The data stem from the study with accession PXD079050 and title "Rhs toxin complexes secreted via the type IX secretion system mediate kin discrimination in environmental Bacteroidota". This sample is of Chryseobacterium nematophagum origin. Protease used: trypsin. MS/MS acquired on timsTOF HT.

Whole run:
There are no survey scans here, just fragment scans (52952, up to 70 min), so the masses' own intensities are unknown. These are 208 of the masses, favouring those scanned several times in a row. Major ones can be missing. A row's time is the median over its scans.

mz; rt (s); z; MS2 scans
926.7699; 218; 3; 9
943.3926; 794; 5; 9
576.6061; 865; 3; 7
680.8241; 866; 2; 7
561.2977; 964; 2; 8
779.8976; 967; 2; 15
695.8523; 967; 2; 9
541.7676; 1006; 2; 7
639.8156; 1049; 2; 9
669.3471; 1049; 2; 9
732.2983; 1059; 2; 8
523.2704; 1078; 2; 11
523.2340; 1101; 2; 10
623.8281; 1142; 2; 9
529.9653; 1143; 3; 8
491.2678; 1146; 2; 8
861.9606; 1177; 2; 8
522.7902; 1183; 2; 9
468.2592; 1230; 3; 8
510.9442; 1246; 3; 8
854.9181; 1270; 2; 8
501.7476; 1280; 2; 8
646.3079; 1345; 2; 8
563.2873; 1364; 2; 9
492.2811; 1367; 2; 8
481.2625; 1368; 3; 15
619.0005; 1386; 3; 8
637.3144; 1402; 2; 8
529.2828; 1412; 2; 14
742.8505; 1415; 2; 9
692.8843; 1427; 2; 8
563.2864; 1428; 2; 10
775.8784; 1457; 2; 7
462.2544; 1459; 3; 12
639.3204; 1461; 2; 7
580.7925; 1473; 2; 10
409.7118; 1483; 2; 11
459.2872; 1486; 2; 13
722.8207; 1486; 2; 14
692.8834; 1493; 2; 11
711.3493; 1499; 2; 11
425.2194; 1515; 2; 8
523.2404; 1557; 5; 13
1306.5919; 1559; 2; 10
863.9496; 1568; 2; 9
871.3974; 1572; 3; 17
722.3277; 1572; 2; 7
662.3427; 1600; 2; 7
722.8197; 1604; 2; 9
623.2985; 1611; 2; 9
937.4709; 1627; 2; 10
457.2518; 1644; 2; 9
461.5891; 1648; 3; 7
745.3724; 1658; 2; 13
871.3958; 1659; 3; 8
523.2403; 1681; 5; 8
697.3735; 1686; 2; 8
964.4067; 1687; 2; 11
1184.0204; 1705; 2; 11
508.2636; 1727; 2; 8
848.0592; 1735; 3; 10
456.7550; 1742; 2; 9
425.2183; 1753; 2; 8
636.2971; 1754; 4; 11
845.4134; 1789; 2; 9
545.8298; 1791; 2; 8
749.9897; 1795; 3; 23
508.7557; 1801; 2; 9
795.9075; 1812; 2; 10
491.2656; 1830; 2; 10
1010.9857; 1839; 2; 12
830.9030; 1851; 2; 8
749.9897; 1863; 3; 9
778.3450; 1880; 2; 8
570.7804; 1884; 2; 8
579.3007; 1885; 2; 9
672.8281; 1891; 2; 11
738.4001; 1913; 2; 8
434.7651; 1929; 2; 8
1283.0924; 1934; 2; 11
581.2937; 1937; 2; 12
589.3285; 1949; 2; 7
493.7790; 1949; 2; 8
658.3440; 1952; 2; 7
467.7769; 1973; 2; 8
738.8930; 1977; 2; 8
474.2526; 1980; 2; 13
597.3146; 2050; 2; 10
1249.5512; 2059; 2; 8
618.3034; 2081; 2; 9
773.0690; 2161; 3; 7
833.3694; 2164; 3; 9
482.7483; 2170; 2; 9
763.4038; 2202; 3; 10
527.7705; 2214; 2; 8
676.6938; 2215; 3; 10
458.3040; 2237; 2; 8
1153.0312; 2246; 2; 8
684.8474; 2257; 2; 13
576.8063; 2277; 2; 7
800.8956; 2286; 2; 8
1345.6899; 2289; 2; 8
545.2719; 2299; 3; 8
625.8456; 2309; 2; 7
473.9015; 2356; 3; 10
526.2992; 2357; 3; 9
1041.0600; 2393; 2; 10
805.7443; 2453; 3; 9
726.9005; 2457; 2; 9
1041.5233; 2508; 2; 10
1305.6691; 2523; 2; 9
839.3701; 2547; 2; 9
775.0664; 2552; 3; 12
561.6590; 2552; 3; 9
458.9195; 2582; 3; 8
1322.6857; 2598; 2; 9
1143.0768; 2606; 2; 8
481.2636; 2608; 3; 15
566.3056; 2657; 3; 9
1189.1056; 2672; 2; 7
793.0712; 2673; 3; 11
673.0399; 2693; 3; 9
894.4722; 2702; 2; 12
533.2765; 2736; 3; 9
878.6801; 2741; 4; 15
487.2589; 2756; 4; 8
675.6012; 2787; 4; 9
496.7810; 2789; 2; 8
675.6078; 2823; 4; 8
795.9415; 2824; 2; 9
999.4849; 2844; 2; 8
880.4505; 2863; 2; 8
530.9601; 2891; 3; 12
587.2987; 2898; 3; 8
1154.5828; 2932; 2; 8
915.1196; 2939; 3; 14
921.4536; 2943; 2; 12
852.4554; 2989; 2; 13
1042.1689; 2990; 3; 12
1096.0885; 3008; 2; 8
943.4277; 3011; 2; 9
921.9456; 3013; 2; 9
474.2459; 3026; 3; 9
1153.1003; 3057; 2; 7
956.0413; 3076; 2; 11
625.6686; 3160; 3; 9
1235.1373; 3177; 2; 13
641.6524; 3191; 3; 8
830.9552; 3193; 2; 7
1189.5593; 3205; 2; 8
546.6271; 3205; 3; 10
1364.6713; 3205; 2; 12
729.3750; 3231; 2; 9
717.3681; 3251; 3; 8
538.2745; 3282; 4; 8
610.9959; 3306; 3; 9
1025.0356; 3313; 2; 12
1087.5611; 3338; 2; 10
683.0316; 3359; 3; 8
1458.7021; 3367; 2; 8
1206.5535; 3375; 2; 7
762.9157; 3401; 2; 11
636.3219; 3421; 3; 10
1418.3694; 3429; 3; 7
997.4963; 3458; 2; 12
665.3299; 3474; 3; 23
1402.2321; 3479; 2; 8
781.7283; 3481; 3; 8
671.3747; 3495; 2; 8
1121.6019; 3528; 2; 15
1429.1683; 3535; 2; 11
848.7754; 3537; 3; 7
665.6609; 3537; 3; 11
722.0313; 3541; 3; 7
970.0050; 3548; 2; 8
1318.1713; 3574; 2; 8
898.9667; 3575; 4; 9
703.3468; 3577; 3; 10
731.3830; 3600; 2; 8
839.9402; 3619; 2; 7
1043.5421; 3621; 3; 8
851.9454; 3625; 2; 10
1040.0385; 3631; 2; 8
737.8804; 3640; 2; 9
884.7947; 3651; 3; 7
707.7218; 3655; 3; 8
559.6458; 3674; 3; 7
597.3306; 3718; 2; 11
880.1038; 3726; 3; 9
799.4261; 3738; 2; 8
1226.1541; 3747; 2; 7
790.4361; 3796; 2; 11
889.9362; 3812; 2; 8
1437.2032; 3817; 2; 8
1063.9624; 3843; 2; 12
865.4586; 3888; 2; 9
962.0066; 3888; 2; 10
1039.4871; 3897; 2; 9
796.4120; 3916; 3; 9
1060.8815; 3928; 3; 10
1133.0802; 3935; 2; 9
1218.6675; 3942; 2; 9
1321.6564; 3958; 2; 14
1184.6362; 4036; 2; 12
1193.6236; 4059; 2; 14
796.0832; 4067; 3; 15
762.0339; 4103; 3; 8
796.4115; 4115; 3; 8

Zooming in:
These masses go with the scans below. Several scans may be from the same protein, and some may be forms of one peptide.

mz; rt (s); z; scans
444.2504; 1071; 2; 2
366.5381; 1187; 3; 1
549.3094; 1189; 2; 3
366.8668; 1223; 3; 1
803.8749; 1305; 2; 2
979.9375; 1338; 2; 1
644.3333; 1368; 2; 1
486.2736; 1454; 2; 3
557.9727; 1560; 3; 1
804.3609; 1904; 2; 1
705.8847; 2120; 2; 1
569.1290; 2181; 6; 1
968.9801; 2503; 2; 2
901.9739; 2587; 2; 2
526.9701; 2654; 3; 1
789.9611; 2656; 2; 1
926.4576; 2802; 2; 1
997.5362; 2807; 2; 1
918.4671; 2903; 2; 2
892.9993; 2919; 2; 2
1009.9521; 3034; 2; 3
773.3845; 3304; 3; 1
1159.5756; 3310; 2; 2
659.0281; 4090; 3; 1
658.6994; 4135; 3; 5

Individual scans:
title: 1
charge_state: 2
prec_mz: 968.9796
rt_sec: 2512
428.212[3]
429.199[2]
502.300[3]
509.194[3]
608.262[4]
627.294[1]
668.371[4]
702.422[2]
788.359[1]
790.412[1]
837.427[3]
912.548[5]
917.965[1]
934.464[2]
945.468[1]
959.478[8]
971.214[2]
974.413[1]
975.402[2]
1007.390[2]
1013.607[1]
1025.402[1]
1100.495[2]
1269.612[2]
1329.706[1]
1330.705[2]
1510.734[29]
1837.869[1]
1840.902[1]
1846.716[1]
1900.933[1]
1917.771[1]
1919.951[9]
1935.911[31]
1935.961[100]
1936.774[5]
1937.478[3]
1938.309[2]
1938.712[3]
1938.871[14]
Assignments: 502.30 is y4; 702.42 is y6; 912.55 is y8; 1013.61 is y9; 1329.71 is y12; 509.19 is b4; 608.26 is b5; 1025.40 is b9; 1007.39 is b9-H2O
Rank 1: TYDEVSDNTPITVEVVR (high)

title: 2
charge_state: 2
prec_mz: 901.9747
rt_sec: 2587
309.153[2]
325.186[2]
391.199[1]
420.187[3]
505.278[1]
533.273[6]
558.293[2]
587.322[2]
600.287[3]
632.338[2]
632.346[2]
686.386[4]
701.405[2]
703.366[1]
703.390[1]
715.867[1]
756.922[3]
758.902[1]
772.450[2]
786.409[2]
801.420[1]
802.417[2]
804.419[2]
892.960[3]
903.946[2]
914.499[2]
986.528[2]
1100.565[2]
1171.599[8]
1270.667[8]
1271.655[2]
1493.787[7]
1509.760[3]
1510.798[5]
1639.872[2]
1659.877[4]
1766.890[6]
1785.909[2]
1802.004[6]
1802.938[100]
Assignments: 558.29 is y4; 686.39 is y5; 801.42 is y6; 914.50 is y7; 1100.57 is y9; 1171.60 is y10; 1270.67 is y11; 1639.87 is y14; 420.19 is b3; 533.27 is b4; 632.34 is b5; 1509.76 is b13; 1493.79 is y13-H2O; 505.28 is a4; 892.96 is precursor-H2O++; 1802.94 is precursor
Rank 1: YQQIVADAIDKYTFK (very high)

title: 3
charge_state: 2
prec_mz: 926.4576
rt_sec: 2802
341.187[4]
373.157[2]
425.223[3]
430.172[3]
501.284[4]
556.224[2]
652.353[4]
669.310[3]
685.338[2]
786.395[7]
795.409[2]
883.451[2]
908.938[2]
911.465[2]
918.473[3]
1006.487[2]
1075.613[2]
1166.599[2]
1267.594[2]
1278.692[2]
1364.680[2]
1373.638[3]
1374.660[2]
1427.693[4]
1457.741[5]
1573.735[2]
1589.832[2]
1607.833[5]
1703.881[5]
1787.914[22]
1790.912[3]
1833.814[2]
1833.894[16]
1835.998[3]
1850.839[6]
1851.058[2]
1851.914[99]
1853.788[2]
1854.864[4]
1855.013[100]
Assignments: 425.22 is y3; 652.35 is y5; 1278.69 is y11; 1607.83 is y15; 373.16 is b3; 430.17 is b4; 1427.69 is b14; 1589.83 is y15-H2O; 795.41 is y15-H2O++; 556.22 is b6-H2O; 669.31 is b7-H2O; 1851.91 is precursor
Rank 1: M[Oxidation]PQGGSLSANQINLFMK (high)

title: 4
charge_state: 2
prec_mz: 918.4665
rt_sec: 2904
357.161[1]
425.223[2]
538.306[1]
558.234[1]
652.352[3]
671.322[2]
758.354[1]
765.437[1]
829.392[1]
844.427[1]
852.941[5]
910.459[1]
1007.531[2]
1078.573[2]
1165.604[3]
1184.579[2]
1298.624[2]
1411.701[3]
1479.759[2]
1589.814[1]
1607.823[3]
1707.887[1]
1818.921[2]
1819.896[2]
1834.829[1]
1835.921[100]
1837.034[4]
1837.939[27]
Compared with scan 3, the neutral mass is about 15.98 Da lighter. Recurring here: scan 3's y3, y5 and y15. Moved by the same mass: scan 3's b14 to 1411.70.
Assignments: 425.22 is y3; 538.31 is y4; 652.35 is y5; 765.44 is y6; 1007.53 is y8; 1078.57 is y9; 1165.60 is y10; 1479.76 is y14; 1607.82 is y15; 852.94 is y16++; 357.16 is b3; 558.23 is b6; 671.32 is b7; 758.35 is b8; 829.39 is b9; 1184.58 is b12; 1298.62 is b13; 1411.70 is b14; 1589.81 is y15-H2O; 844.43 is y16-NH3++; 1835.92 is precursor
Rank 1: MPQGGSLSANQINLFMK (very high)

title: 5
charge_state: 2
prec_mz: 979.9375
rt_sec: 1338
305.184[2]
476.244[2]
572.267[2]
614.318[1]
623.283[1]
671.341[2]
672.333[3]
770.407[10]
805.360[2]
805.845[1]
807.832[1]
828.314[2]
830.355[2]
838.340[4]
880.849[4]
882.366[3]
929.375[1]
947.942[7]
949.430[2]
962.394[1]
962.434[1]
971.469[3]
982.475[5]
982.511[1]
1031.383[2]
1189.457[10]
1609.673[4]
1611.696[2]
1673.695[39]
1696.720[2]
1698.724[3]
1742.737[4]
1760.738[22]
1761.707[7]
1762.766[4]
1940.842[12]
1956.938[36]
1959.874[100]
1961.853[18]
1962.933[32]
Assignments: 305.18 is y3; 476.24 is y5; 623.28 is y6; 1031.38 is y9; 1189.46 is y11; 1673.70 is y17; 1760.74 is y18; 880.85 is y18++; 614.32 is b7; 671.34 is b8; 770.41 is b9; 1696.72 is y18-CH4SO; 1742.74 is y18-H2O; 947.94 is precursor-CH4SO++
Rank 1: VVSPSGSGVGTTM[Oxidation]C[Carbamidomethyl]M[Oxidation]GNGTK (high)

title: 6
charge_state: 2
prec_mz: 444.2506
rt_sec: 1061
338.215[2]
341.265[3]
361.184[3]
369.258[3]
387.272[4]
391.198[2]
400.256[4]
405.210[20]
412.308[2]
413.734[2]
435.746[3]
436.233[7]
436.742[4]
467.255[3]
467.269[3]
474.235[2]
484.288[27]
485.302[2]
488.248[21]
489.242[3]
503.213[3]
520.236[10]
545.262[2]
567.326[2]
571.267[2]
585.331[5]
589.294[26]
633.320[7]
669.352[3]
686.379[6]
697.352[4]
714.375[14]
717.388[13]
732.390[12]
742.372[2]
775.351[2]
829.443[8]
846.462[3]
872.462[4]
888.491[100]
Assignments: 391.20 is y3; 488.25 is y4; 589.29 is y5; 717.39 is y6; 400.26 is b4
Rank 1: GLKTPSER (very high)

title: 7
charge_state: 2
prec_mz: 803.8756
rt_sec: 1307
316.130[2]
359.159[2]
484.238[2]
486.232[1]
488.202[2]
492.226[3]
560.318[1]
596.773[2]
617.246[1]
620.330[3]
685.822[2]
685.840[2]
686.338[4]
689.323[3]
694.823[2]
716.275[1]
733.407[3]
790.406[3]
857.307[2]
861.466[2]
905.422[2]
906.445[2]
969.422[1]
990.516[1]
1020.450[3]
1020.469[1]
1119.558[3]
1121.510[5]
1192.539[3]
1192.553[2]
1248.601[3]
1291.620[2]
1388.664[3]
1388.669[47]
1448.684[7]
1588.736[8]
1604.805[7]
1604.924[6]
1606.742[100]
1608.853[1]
Assignments: 492.23 is y4; 620.33 is y5; 733.41 is y6; 861.47 is y7; 990.52 is y8; 1119.56 is y9; 1248.60 is y10; 689.32 is y11++; 1448.68 is y12; 359.16 is b4; 488.20 is b5; 617.25 is b6; 857.31 is b8-NH3; 969.42 is b9-H2O; 1606.74 is precursor
Rank 1: GTAEEEEQIKDETK (high)

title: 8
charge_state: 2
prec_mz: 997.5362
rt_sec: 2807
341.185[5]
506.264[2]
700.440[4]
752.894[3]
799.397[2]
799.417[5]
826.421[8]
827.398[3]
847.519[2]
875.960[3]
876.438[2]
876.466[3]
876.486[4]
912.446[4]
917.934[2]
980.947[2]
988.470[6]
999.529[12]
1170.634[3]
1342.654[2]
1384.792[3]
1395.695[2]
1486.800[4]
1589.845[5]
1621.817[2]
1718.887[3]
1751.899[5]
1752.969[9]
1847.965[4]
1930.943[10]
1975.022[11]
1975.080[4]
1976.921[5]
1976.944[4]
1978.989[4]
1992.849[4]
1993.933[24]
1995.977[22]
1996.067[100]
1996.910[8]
Assignments: 700.44 is y6; 847.52 is y7; 1589.85 is y14; 1718.89 is y15; 506.26 is b4; 799.42 is b7; 752.89 is b13++; 826.42 is b14++; 875.96 is b15++; 1847.97 is b16; 876.47 is b15++ isotope
Rank 1: FKETGHVNAYFPLFVPK (high)

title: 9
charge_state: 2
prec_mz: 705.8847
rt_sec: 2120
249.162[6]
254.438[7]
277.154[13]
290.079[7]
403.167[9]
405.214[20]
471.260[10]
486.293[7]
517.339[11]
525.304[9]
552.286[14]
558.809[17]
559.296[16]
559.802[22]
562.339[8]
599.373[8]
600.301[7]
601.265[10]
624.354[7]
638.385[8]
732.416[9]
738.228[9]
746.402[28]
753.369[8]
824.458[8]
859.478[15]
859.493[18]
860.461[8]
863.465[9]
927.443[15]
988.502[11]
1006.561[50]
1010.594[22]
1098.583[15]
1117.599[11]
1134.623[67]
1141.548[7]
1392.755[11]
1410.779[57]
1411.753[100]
Assignments: 517.34 is y4; 746.40 is y6; 859.49 is y7; 1006.56 is y8; 1134.62 is y9; 624.35 is y10++; 277.15 is b2; 405.21 is b3; 552.29 is b4; 558.81 is y9-H2O++; 1117.60 is b9-H2O; 559.30 is b9-H2O++; 559.80 is b9-NH3++; 249.16 is a2; 471.26 is int INDK
Rank 1: YIQFINDKIEK (very high)

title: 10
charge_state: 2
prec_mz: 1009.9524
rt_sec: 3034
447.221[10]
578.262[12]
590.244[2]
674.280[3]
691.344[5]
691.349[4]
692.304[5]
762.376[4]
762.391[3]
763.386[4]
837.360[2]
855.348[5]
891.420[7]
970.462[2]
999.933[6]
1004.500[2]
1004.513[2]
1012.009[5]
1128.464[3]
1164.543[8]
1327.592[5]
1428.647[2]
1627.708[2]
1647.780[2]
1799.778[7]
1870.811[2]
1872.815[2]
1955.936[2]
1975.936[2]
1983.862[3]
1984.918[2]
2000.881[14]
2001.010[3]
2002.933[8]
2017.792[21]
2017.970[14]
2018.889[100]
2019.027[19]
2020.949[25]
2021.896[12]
Assignments: 447.22 is y4; 578.26 is y5; 691.34 is y6; 762.38 is y7; 891.42 is y8; 1004.51 is y9; 1164.54 is y10; 1327.59 is y11; 1428.65 is y12; 855.35 is b8; 1128.46 is b10; 1872.82 is b17; 674.28 is b7-H2O; 2018.89 is precursor
Rank 1: FAGADETYC[Carbamidomethyl]IEALMQDGK (very high)

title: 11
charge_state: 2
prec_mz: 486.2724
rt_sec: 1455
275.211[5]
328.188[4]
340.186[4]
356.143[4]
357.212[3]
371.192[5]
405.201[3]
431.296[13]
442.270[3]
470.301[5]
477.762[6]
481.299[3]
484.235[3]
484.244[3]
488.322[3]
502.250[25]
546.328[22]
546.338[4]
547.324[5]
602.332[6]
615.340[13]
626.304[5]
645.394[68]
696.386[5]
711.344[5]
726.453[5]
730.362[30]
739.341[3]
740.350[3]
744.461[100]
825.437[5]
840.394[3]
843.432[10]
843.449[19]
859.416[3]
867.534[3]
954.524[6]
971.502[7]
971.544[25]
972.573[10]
Assignments: 405.20 is y3; 502.25 is y4; 615.34 is y5; 730.36 is y6; 843.45 is y7; 357.21 is b3; 470.30 is b4; 696.39 is b6; 825.44 is b7; 484.24 is y4-H2O; 340.19 is b3-NH3; 477.76 is precursor-NH3++; 971.54 is precursor
Rank 1: KIDIPEEK (very high)
Likely co-fragmented peptide: DIVVDGVKK [z=2] - 275.21 is y2; 328.19 is b3; 431.30 is y4; 546.33 is y5; 645.39 is y6; 744.46 is y7

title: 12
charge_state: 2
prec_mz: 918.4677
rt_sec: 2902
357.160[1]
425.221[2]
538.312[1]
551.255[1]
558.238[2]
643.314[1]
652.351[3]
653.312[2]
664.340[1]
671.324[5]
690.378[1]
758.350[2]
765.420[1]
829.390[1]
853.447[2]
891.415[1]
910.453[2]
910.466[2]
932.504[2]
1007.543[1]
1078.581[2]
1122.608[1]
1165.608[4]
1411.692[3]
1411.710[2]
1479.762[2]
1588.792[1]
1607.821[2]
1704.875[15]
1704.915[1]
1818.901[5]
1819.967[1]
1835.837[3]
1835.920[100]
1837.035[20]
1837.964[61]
The same precursor as scan 4 and at about the same time. Shared peaks include that scan's y4, y5, y6, y8, y9, y10, y14 and y15.
Assignments: 425.22 is y3; 538.31 is y4; 652.35 is y5; 765.42 is y6; 1007.54 is y8; 1078.58 is y9; 1165.61 is y10; 1479.76 is y14; 1607.82 is y15; 1704.88 is y16; 357.16 is b3; 558.24 is b6; 671.32 is b7; 758.35 is b8; 829.39 is b9; 1411.69 is b14; 653.31 is b7-H2O; 1835.92 is precursor
Rank 1: MPQGGSLSANQINLFMK (very high)

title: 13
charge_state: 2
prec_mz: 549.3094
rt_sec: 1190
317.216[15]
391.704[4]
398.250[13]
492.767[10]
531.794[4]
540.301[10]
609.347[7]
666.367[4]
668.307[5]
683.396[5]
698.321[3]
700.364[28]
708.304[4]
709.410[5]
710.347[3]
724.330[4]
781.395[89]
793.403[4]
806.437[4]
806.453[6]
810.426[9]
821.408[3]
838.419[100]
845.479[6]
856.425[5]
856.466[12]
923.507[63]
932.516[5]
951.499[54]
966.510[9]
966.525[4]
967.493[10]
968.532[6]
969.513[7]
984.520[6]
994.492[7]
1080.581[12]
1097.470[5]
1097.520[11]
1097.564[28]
Assignments: 317.22 is y3; 700.36 is y7; 856.47 is y8; 984.52 is y9; 492.77 is y9++; 398.25 is b3; 609.35 is b5; 666.37 is b6; 781.40 is b7; 838.42 is b8; 951.50 is b9; 966.51 is y9-H2O; 967.49 is y9-NH3; 810.43 is a8; 923.51 is a9; 540.30 is precursor-H2O++
Rank 1: IQRPNGDGLK (very high)

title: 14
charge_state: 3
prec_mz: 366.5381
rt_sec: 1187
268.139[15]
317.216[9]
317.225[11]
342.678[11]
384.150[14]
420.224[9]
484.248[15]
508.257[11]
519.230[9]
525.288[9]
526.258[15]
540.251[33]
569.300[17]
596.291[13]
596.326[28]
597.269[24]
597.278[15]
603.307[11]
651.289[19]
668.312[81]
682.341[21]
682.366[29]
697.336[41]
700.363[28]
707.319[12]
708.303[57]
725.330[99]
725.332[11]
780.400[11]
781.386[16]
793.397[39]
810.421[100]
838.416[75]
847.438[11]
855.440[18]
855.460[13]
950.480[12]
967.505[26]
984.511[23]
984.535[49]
Same neutral mass as scan 13, in a different charge state and at about the same time. Recurring here: that scan's b7, b8, y3, y7 and y9.
Assignments: 317.22 is y3; 603.31 is y6; 700.36 is y7; 984.51 is y9; 781.39 is b7; 838.42 is b8; 682.34 is y7-H2O; 420.22 is y8-NH3++; 967.51 is y9-NH3; 484.25 is y9-NH3++; 810.42 is a8; 384.15 is int PNGD
Rank 1: IQRPNGDGLK (high)

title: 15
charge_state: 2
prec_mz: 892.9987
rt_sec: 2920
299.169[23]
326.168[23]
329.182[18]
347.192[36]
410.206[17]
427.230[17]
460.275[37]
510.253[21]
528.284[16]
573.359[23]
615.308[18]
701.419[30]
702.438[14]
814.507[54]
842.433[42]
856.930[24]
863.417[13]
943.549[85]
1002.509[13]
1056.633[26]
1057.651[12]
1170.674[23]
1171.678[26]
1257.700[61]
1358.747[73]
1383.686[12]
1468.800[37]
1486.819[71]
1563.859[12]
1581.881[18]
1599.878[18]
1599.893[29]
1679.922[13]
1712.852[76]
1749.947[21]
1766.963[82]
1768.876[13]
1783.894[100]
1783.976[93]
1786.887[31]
Assignments: 347.19 is y3; 460.28 is y4; 573.36 is y5; 701.42 is y6; 814.51 is y7; 943.55 is y8; 1056.63 is y9; 1170.67 is y10; 1257.70 is y11; 1358.75 is y12; 1486.82 is y13; 1599.89 is y14; 299.17 is b3; 427.23 is b4; 528.28 is b5; 615.31 is b6; 842.43 is b8; 329.18 is y3-H2O; 1468.80 is y13-H2O; 1581.88 is y14-H2O; 410.21 is b4-NH3; 1171.68 is y10 isotope
Rank 1: ANLQTSNIELQLLEAK (very high)

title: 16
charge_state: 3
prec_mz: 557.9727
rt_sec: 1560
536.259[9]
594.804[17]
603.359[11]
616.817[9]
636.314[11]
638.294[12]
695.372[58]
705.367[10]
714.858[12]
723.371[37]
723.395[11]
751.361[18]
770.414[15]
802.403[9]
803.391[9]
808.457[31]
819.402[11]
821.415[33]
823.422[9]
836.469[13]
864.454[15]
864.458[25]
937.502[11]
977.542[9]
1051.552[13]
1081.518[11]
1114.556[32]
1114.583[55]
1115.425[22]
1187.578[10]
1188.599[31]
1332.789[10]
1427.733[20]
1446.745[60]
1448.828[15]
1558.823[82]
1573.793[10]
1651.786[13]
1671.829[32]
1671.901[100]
Assignments: 695.37 is y6; 808.46 is y7; 937.50 is y8; 1051.55 is y9; 1188.60 is y10; 594.80 is y10++; 723.37 is y12++; 1558.82 is y13; 864.46 is b7; 977.54 is b8; 1427.73 is y12-H2O; 714.86 is y12-NH3++; 603.36 is b5-H2O; 616.82 is b11-NH3++; 836.47 is a7; 1671.90 is precursor
Rank 1: LIEKHNEIGQSYLK (very high)

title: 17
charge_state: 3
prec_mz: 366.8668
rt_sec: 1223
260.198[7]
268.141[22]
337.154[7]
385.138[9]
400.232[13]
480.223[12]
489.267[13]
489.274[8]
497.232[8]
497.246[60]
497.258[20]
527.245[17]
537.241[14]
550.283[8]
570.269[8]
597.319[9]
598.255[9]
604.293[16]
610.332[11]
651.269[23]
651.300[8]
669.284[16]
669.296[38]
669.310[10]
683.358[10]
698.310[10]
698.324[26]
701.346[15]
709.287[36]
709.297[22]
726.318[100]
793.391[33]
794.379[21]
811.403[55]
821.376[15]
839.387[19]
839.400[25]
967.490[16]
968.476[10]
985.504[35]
Against scan 13, this peptide measures about 0.97 Da heavier. Shifted by that mass: that scan's b5 to 610.33, b8 to 839.40, y7 to 701.35, y9 to 985.50.
Assignments: 260.20 is y2; 489.27 is y5; 604.29 is y6; 701.35 is y7; 985.50 is y9; 610.33 is b5; 839.40 is b8; 967.49 is y9-H2O; 968.48 is y9-NH3; 811.40 is a8
Rank 1: IQRPN[Deamidated]GDGLK (very high)

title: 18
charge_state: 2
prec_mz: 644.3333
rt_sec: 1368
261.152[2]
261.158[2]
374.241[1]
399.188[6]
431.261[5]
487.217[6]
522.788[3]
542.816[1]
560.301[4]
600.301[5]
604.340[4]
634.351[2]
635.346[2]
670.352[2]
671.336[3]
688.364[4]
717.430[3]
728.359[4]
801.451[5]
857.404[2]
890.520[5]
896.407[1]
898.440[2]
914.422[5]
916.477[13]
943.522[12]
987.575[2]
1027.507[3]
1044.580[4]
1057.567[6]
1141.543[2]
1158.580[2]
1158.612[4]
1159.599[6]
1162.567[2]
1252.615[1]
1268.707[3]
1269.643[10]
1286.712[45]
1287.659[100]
Assignments: no ion series assigned
Rank 1: no peptide assigned

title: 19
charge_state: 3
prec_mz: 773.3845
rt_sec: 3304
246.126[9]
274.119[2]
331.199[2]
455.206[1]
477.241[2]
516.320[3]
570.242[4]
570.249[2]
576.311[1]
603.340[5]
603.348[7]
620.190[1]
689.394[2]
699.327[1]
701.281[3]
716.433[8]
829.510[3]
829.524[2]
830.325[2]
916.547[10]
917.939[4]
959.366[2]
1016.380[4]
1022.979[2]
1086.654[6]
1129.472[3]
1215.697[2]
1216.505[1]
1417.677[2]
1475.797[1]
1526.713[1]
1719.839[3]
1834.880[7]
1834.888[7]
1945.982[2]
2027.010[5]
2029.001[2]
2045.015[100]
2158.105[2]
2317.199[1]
Assignments: 331.20 is y3; 516.32 is y5; 603.35 is y6; 716.43 is y7; 829.51 is y8; 916.55 is y9; 1086.65 is y11; 1215.70 is y12; 1475.80 is y14; 1719.84 is y16; 1834.88 is y17; 917.94 is y17++; 2045.02 is y19; 2158.11 is y20; 274.12 is b2; 2027.01 is y19-H2O; 246.13 is a2; 570.24 is int PLDED; 701.28 is int PLDEDM
Rank 1: C[Carbamidomethyl]IPLDEDMEEGISLISGKPSK (very high)

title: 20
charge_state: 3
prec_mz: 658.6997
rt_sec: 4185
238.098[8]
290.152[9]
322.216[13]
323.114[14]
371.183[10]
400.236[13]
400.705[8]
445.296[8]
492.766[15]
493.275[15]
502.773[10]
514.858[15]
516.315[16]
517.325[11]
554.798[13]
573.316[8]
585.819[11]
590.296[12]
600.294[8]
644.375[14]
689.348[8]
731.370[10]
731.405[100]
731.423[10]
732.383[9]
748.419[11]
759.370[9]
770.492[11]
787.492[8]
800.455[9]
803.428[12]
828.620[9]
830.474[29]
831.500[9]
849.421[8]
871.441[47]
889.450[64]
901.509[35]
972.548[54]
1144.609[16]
Assignments: 516.32 is y4; 644.38 is y5; 731.41 is y6; 830.47 is y7; 901.51 is y8; 972.55 is y9; 889.45 is b9; 1144.61 is b12; 600.29 is b6-H2O; 871.44 is b9-H2O; 492.77 is b10-H2O++
Rank 1: GFRGEALASIAAVSQVELR (high)

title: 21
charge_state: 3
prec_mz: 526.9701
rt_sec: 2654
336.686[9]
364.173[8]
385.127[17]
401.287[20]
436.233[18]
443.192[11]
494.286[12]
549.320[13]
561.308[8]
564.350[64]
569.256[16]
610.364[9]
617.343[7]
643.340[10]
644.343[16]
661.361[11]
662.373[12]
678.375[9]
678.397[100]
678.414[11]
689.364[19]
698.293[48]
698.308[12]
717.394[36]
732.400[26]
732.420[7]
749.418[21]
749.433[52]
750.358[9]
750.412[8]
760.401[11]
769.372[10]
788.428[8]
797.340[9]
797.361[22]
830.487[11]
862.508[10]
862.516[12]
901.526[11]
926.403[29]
Assignments: 401.29 is y3; 564.35 is y4; 678.40 is y5; 749.43 is y6; 862.52 is y7; 717.39 is b6; 830.49 is b7; 901.53 is b8; 661.36 is y5-NH3; 732.40 is y6-NH3
Rank 1: KKPFSELANYLLR (high)

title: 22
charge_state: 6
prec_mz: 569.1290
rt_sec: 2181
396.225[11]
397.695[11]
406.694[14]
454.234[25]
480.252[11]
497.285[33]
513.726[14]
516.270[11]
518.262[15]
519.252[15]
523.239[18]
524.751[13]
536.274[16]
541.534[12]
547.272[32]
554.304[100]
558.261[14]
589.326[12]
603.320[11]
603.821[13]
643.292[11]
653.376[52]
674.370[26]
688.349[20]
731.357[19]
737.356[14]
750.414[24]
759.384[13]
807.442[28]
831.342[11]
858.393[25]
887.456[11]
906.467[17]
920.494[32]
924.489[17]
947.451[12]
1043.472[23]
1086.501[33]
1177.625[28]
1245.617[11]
Assignments: no ion series assigned
Rank 1: unknown

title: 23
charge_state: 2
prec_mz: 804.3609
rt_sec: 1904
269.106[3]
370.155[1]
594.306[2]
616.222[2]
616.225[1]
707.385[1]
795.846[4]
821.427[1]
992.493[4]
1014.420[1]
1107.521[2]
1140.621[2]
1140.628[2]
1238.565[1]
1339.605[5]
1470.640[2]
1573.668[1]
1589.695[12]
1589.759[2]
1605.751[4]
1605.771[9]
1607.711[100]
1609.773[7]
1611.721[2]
Assignments: 594.31 is y6; 707.39 is y7; 821.43 is y8; 992.49 is y10; 1107.52 is y11; 1238.57 is y12; 1339.61 is y13; 1470.64 is y14; 269.11 is b2; 370.16 is b3; 616.22 is b5; 1014.42 is b9; 795.85 is precursor-NH3++; 1607.71 is precursor
Rank 1: HMTMDGNNLGFTGGR (very high)

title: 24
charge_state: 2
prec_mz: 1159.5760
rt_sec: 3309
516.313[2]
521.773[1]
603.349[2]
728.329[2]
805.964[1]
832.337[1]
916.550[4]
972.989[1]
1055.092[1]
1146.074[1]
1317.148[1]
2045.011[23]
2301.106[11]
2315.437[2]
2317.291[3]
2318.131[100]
The same neutral mass as scan 19, in a different charge state and at about the same time. Shared peaks include scan 19's y5, y6, y9 and y19.
Assignments: 516.31 is y5; 603.35 is y6; 916.55 is y9; 2045.01 is y19; 728.33 is b6; 2318.13 is precursor
Rank 1: C[Carbamidomethyl]IPLDEDMEEGISLISGKPSK (high)

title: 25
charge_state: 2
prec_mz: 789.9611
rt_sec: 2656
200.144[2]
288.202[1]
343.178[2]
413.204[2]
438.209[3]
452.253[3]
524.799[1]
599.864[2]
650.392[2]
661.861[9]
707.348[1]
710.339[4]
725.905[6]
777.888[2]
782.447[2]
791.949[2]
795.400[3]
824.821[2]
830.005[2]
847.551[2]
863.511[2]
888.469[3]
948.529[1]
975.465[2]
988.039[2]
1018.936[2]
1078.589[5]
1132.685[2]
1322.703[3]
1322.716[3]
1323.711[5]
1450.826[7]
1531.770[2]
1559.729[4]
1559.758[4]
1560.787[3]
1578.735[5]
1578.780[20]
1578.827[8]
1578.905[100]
Assignments: 288.20 is y2; 1078.59 is y9; 1322.72 is y11; 661.86 is y11++; 1450.83 is y12; 725.91 is y12++; 1578.91 is precursor; 1323.71 is y11 isotope
Rank 1: KKPFSELANYLLR (high)

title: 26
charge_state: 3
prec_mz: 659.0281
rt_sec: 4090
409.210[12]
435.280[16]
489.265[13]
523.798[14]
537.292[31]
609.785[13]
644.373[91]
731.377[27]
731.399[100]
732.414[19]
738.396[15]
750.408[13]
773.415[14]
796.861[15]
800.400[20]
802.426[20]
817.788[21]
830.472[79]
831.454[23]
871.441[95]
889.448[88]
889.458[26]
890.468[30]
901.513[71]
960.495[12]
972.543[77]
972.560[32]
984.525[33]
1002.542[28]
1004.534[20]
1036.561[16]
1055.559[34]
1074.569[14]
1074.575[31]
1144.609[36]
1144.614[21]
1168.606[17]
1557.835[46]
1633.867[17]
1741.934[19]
Assignments: 644.37 is y5; 731.40 is y6; 830.47 is y7; 901.51 is y8; 972.54 is y9; 731.38 is b7; 802.43 is b8; 889.45 is b9; 1002.54 is b10; 537.29 is b11++; 1144.61 is b12; 1557.84 is b16; 871.44 is b9-H2O; 984.53 is b10-H2O; 1055.56 is b11-H2O
Rank 1: GFRGEALASIAAVSQVELR as its M+1 isotope (low)

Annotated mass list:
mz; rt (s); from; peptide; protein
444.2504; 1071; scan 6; GLKTPSER; proS
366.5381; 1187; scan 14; IQRPNGDGLK; Cytochrome c domain-containing protein (A0A3M7L613)
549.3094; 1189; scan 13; IQRPNGDGLK; Cytochrome c domain-containing protein (A0A3M7L613)
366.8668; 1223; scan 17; IQRPN[Deamidated]GDGLK; Cytochrome c domain-containing protein (A0A3M7L613)
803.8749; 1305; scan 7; GTAEEEEQIKDETK; proS
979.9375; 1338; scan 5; VVSPSGSGVGTTM[Oxidation]C[Carbamidomethyl]M[Oxidation]GNGTK; Fibrobacter succinogenes major paralogous domain-containing protein (A0A3M7LAZ6)
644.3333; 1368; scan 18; unknown; -
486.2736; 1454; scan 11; KIDIPEEK; Polyprenyl synthetase family protein (A0A3M7LCG0)
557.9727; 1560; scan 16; LIEKHNEIGQSYLK; Polyprenyl synthetase family protein (A0A3M7LCG0)
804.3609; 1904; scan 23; HMTMDGNNLGFTGGR; Fibrobacter succinogenes major paralogous domain-containing protein (A0A3M7LAZ6)
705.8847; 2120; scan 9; YIQFINDKIEK; Hydroxymethylglutaryl-CoA synthase family protein (A0A3M7LA70)
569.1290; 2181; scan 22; unknown; -
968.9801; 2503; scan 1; TYDEVSDNTPITVEVVR; Cytochrome c domain-containing protein (A0A3M7L613)
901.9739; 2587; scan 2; YQQIVADAIDKYTFK; Polyprenyl synthetase family protein (A0A3M7LCG0)
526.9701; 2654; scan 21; KKPFSELANYLLR; Polyprenyl synthetase family protein (A0A3M7LCG0)
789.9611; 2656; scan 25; KKPFSELANYLLR; Polyprenyl synthetase family protein (A0A3M7LCG0)
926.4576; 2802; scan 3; M[Oxidation]PQGGSLSANQINLFMK; Cytochrome c domain-containing protein (A0A3M7L613)
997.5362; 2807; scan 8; FKETGHVNAYFPLFVPK; proS
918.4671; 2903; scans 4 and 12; MPQGGSLSANQINLFMK; Cytochrome c domain-containing protein (A0A3M7L613)
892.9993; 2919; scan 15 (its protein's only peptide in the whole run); ANLQTSNIELQLLEAK; TolC family protein (A0A3M7LBX1) (rests on one peptide)
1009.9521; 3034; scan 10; FAGADETYC[Carbamidomethyl]IEALMQDGK; proS
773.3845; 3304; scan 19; C[Carbamidomethyl]IPLDEDMEEGISLISGKPSK; proS
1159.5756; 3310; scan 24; C[Carbamidomethyl]IPLDEDMEEGISLISGKPSK; proS
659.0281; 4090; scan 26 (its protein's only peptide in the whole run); GFRGEALASIAAVSQVELR as its M+1 isotope (only a guess); mutL, if the peptide is right (rests on one peptide)
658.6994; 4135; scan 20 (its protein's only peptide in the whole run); GFRGEALASIAAVSQVELR; mutL (rests on one peptide)

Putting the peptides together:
- Scans 1, 3, 4, 12, 13, 14 and 17: 3 peptides of Cytochrome c domain-containing protein (D1632_17150, A0A3M7L613). These scans cover residues 33-49 and 94-120 of its 129 residues.
- Scans 2, 11, 16, 21 and 25: 4 peptides of Polyprenyl synthetase family protein (D1631_14750, A0A3M7LCG0). These scans cover residues 7-21 and 286-320 of its 323 residues.
- Scans 5 and 23: 2 peptides of Fibrobacter succinogenes major paralogous domain-containing protein (D1632_14015, A0A3M7LAZ6). These scans cover residues 128-142 and 422-441 of its 628 residues.
- Scans 6, 7, 8, 10, 19 and 24: 5 peptides of Proline--tRNA ligase (proS, A0A3M7TMM7). These scans cover residues 55-71, 209-234, 444-457 and 462-482 of its 491 residues.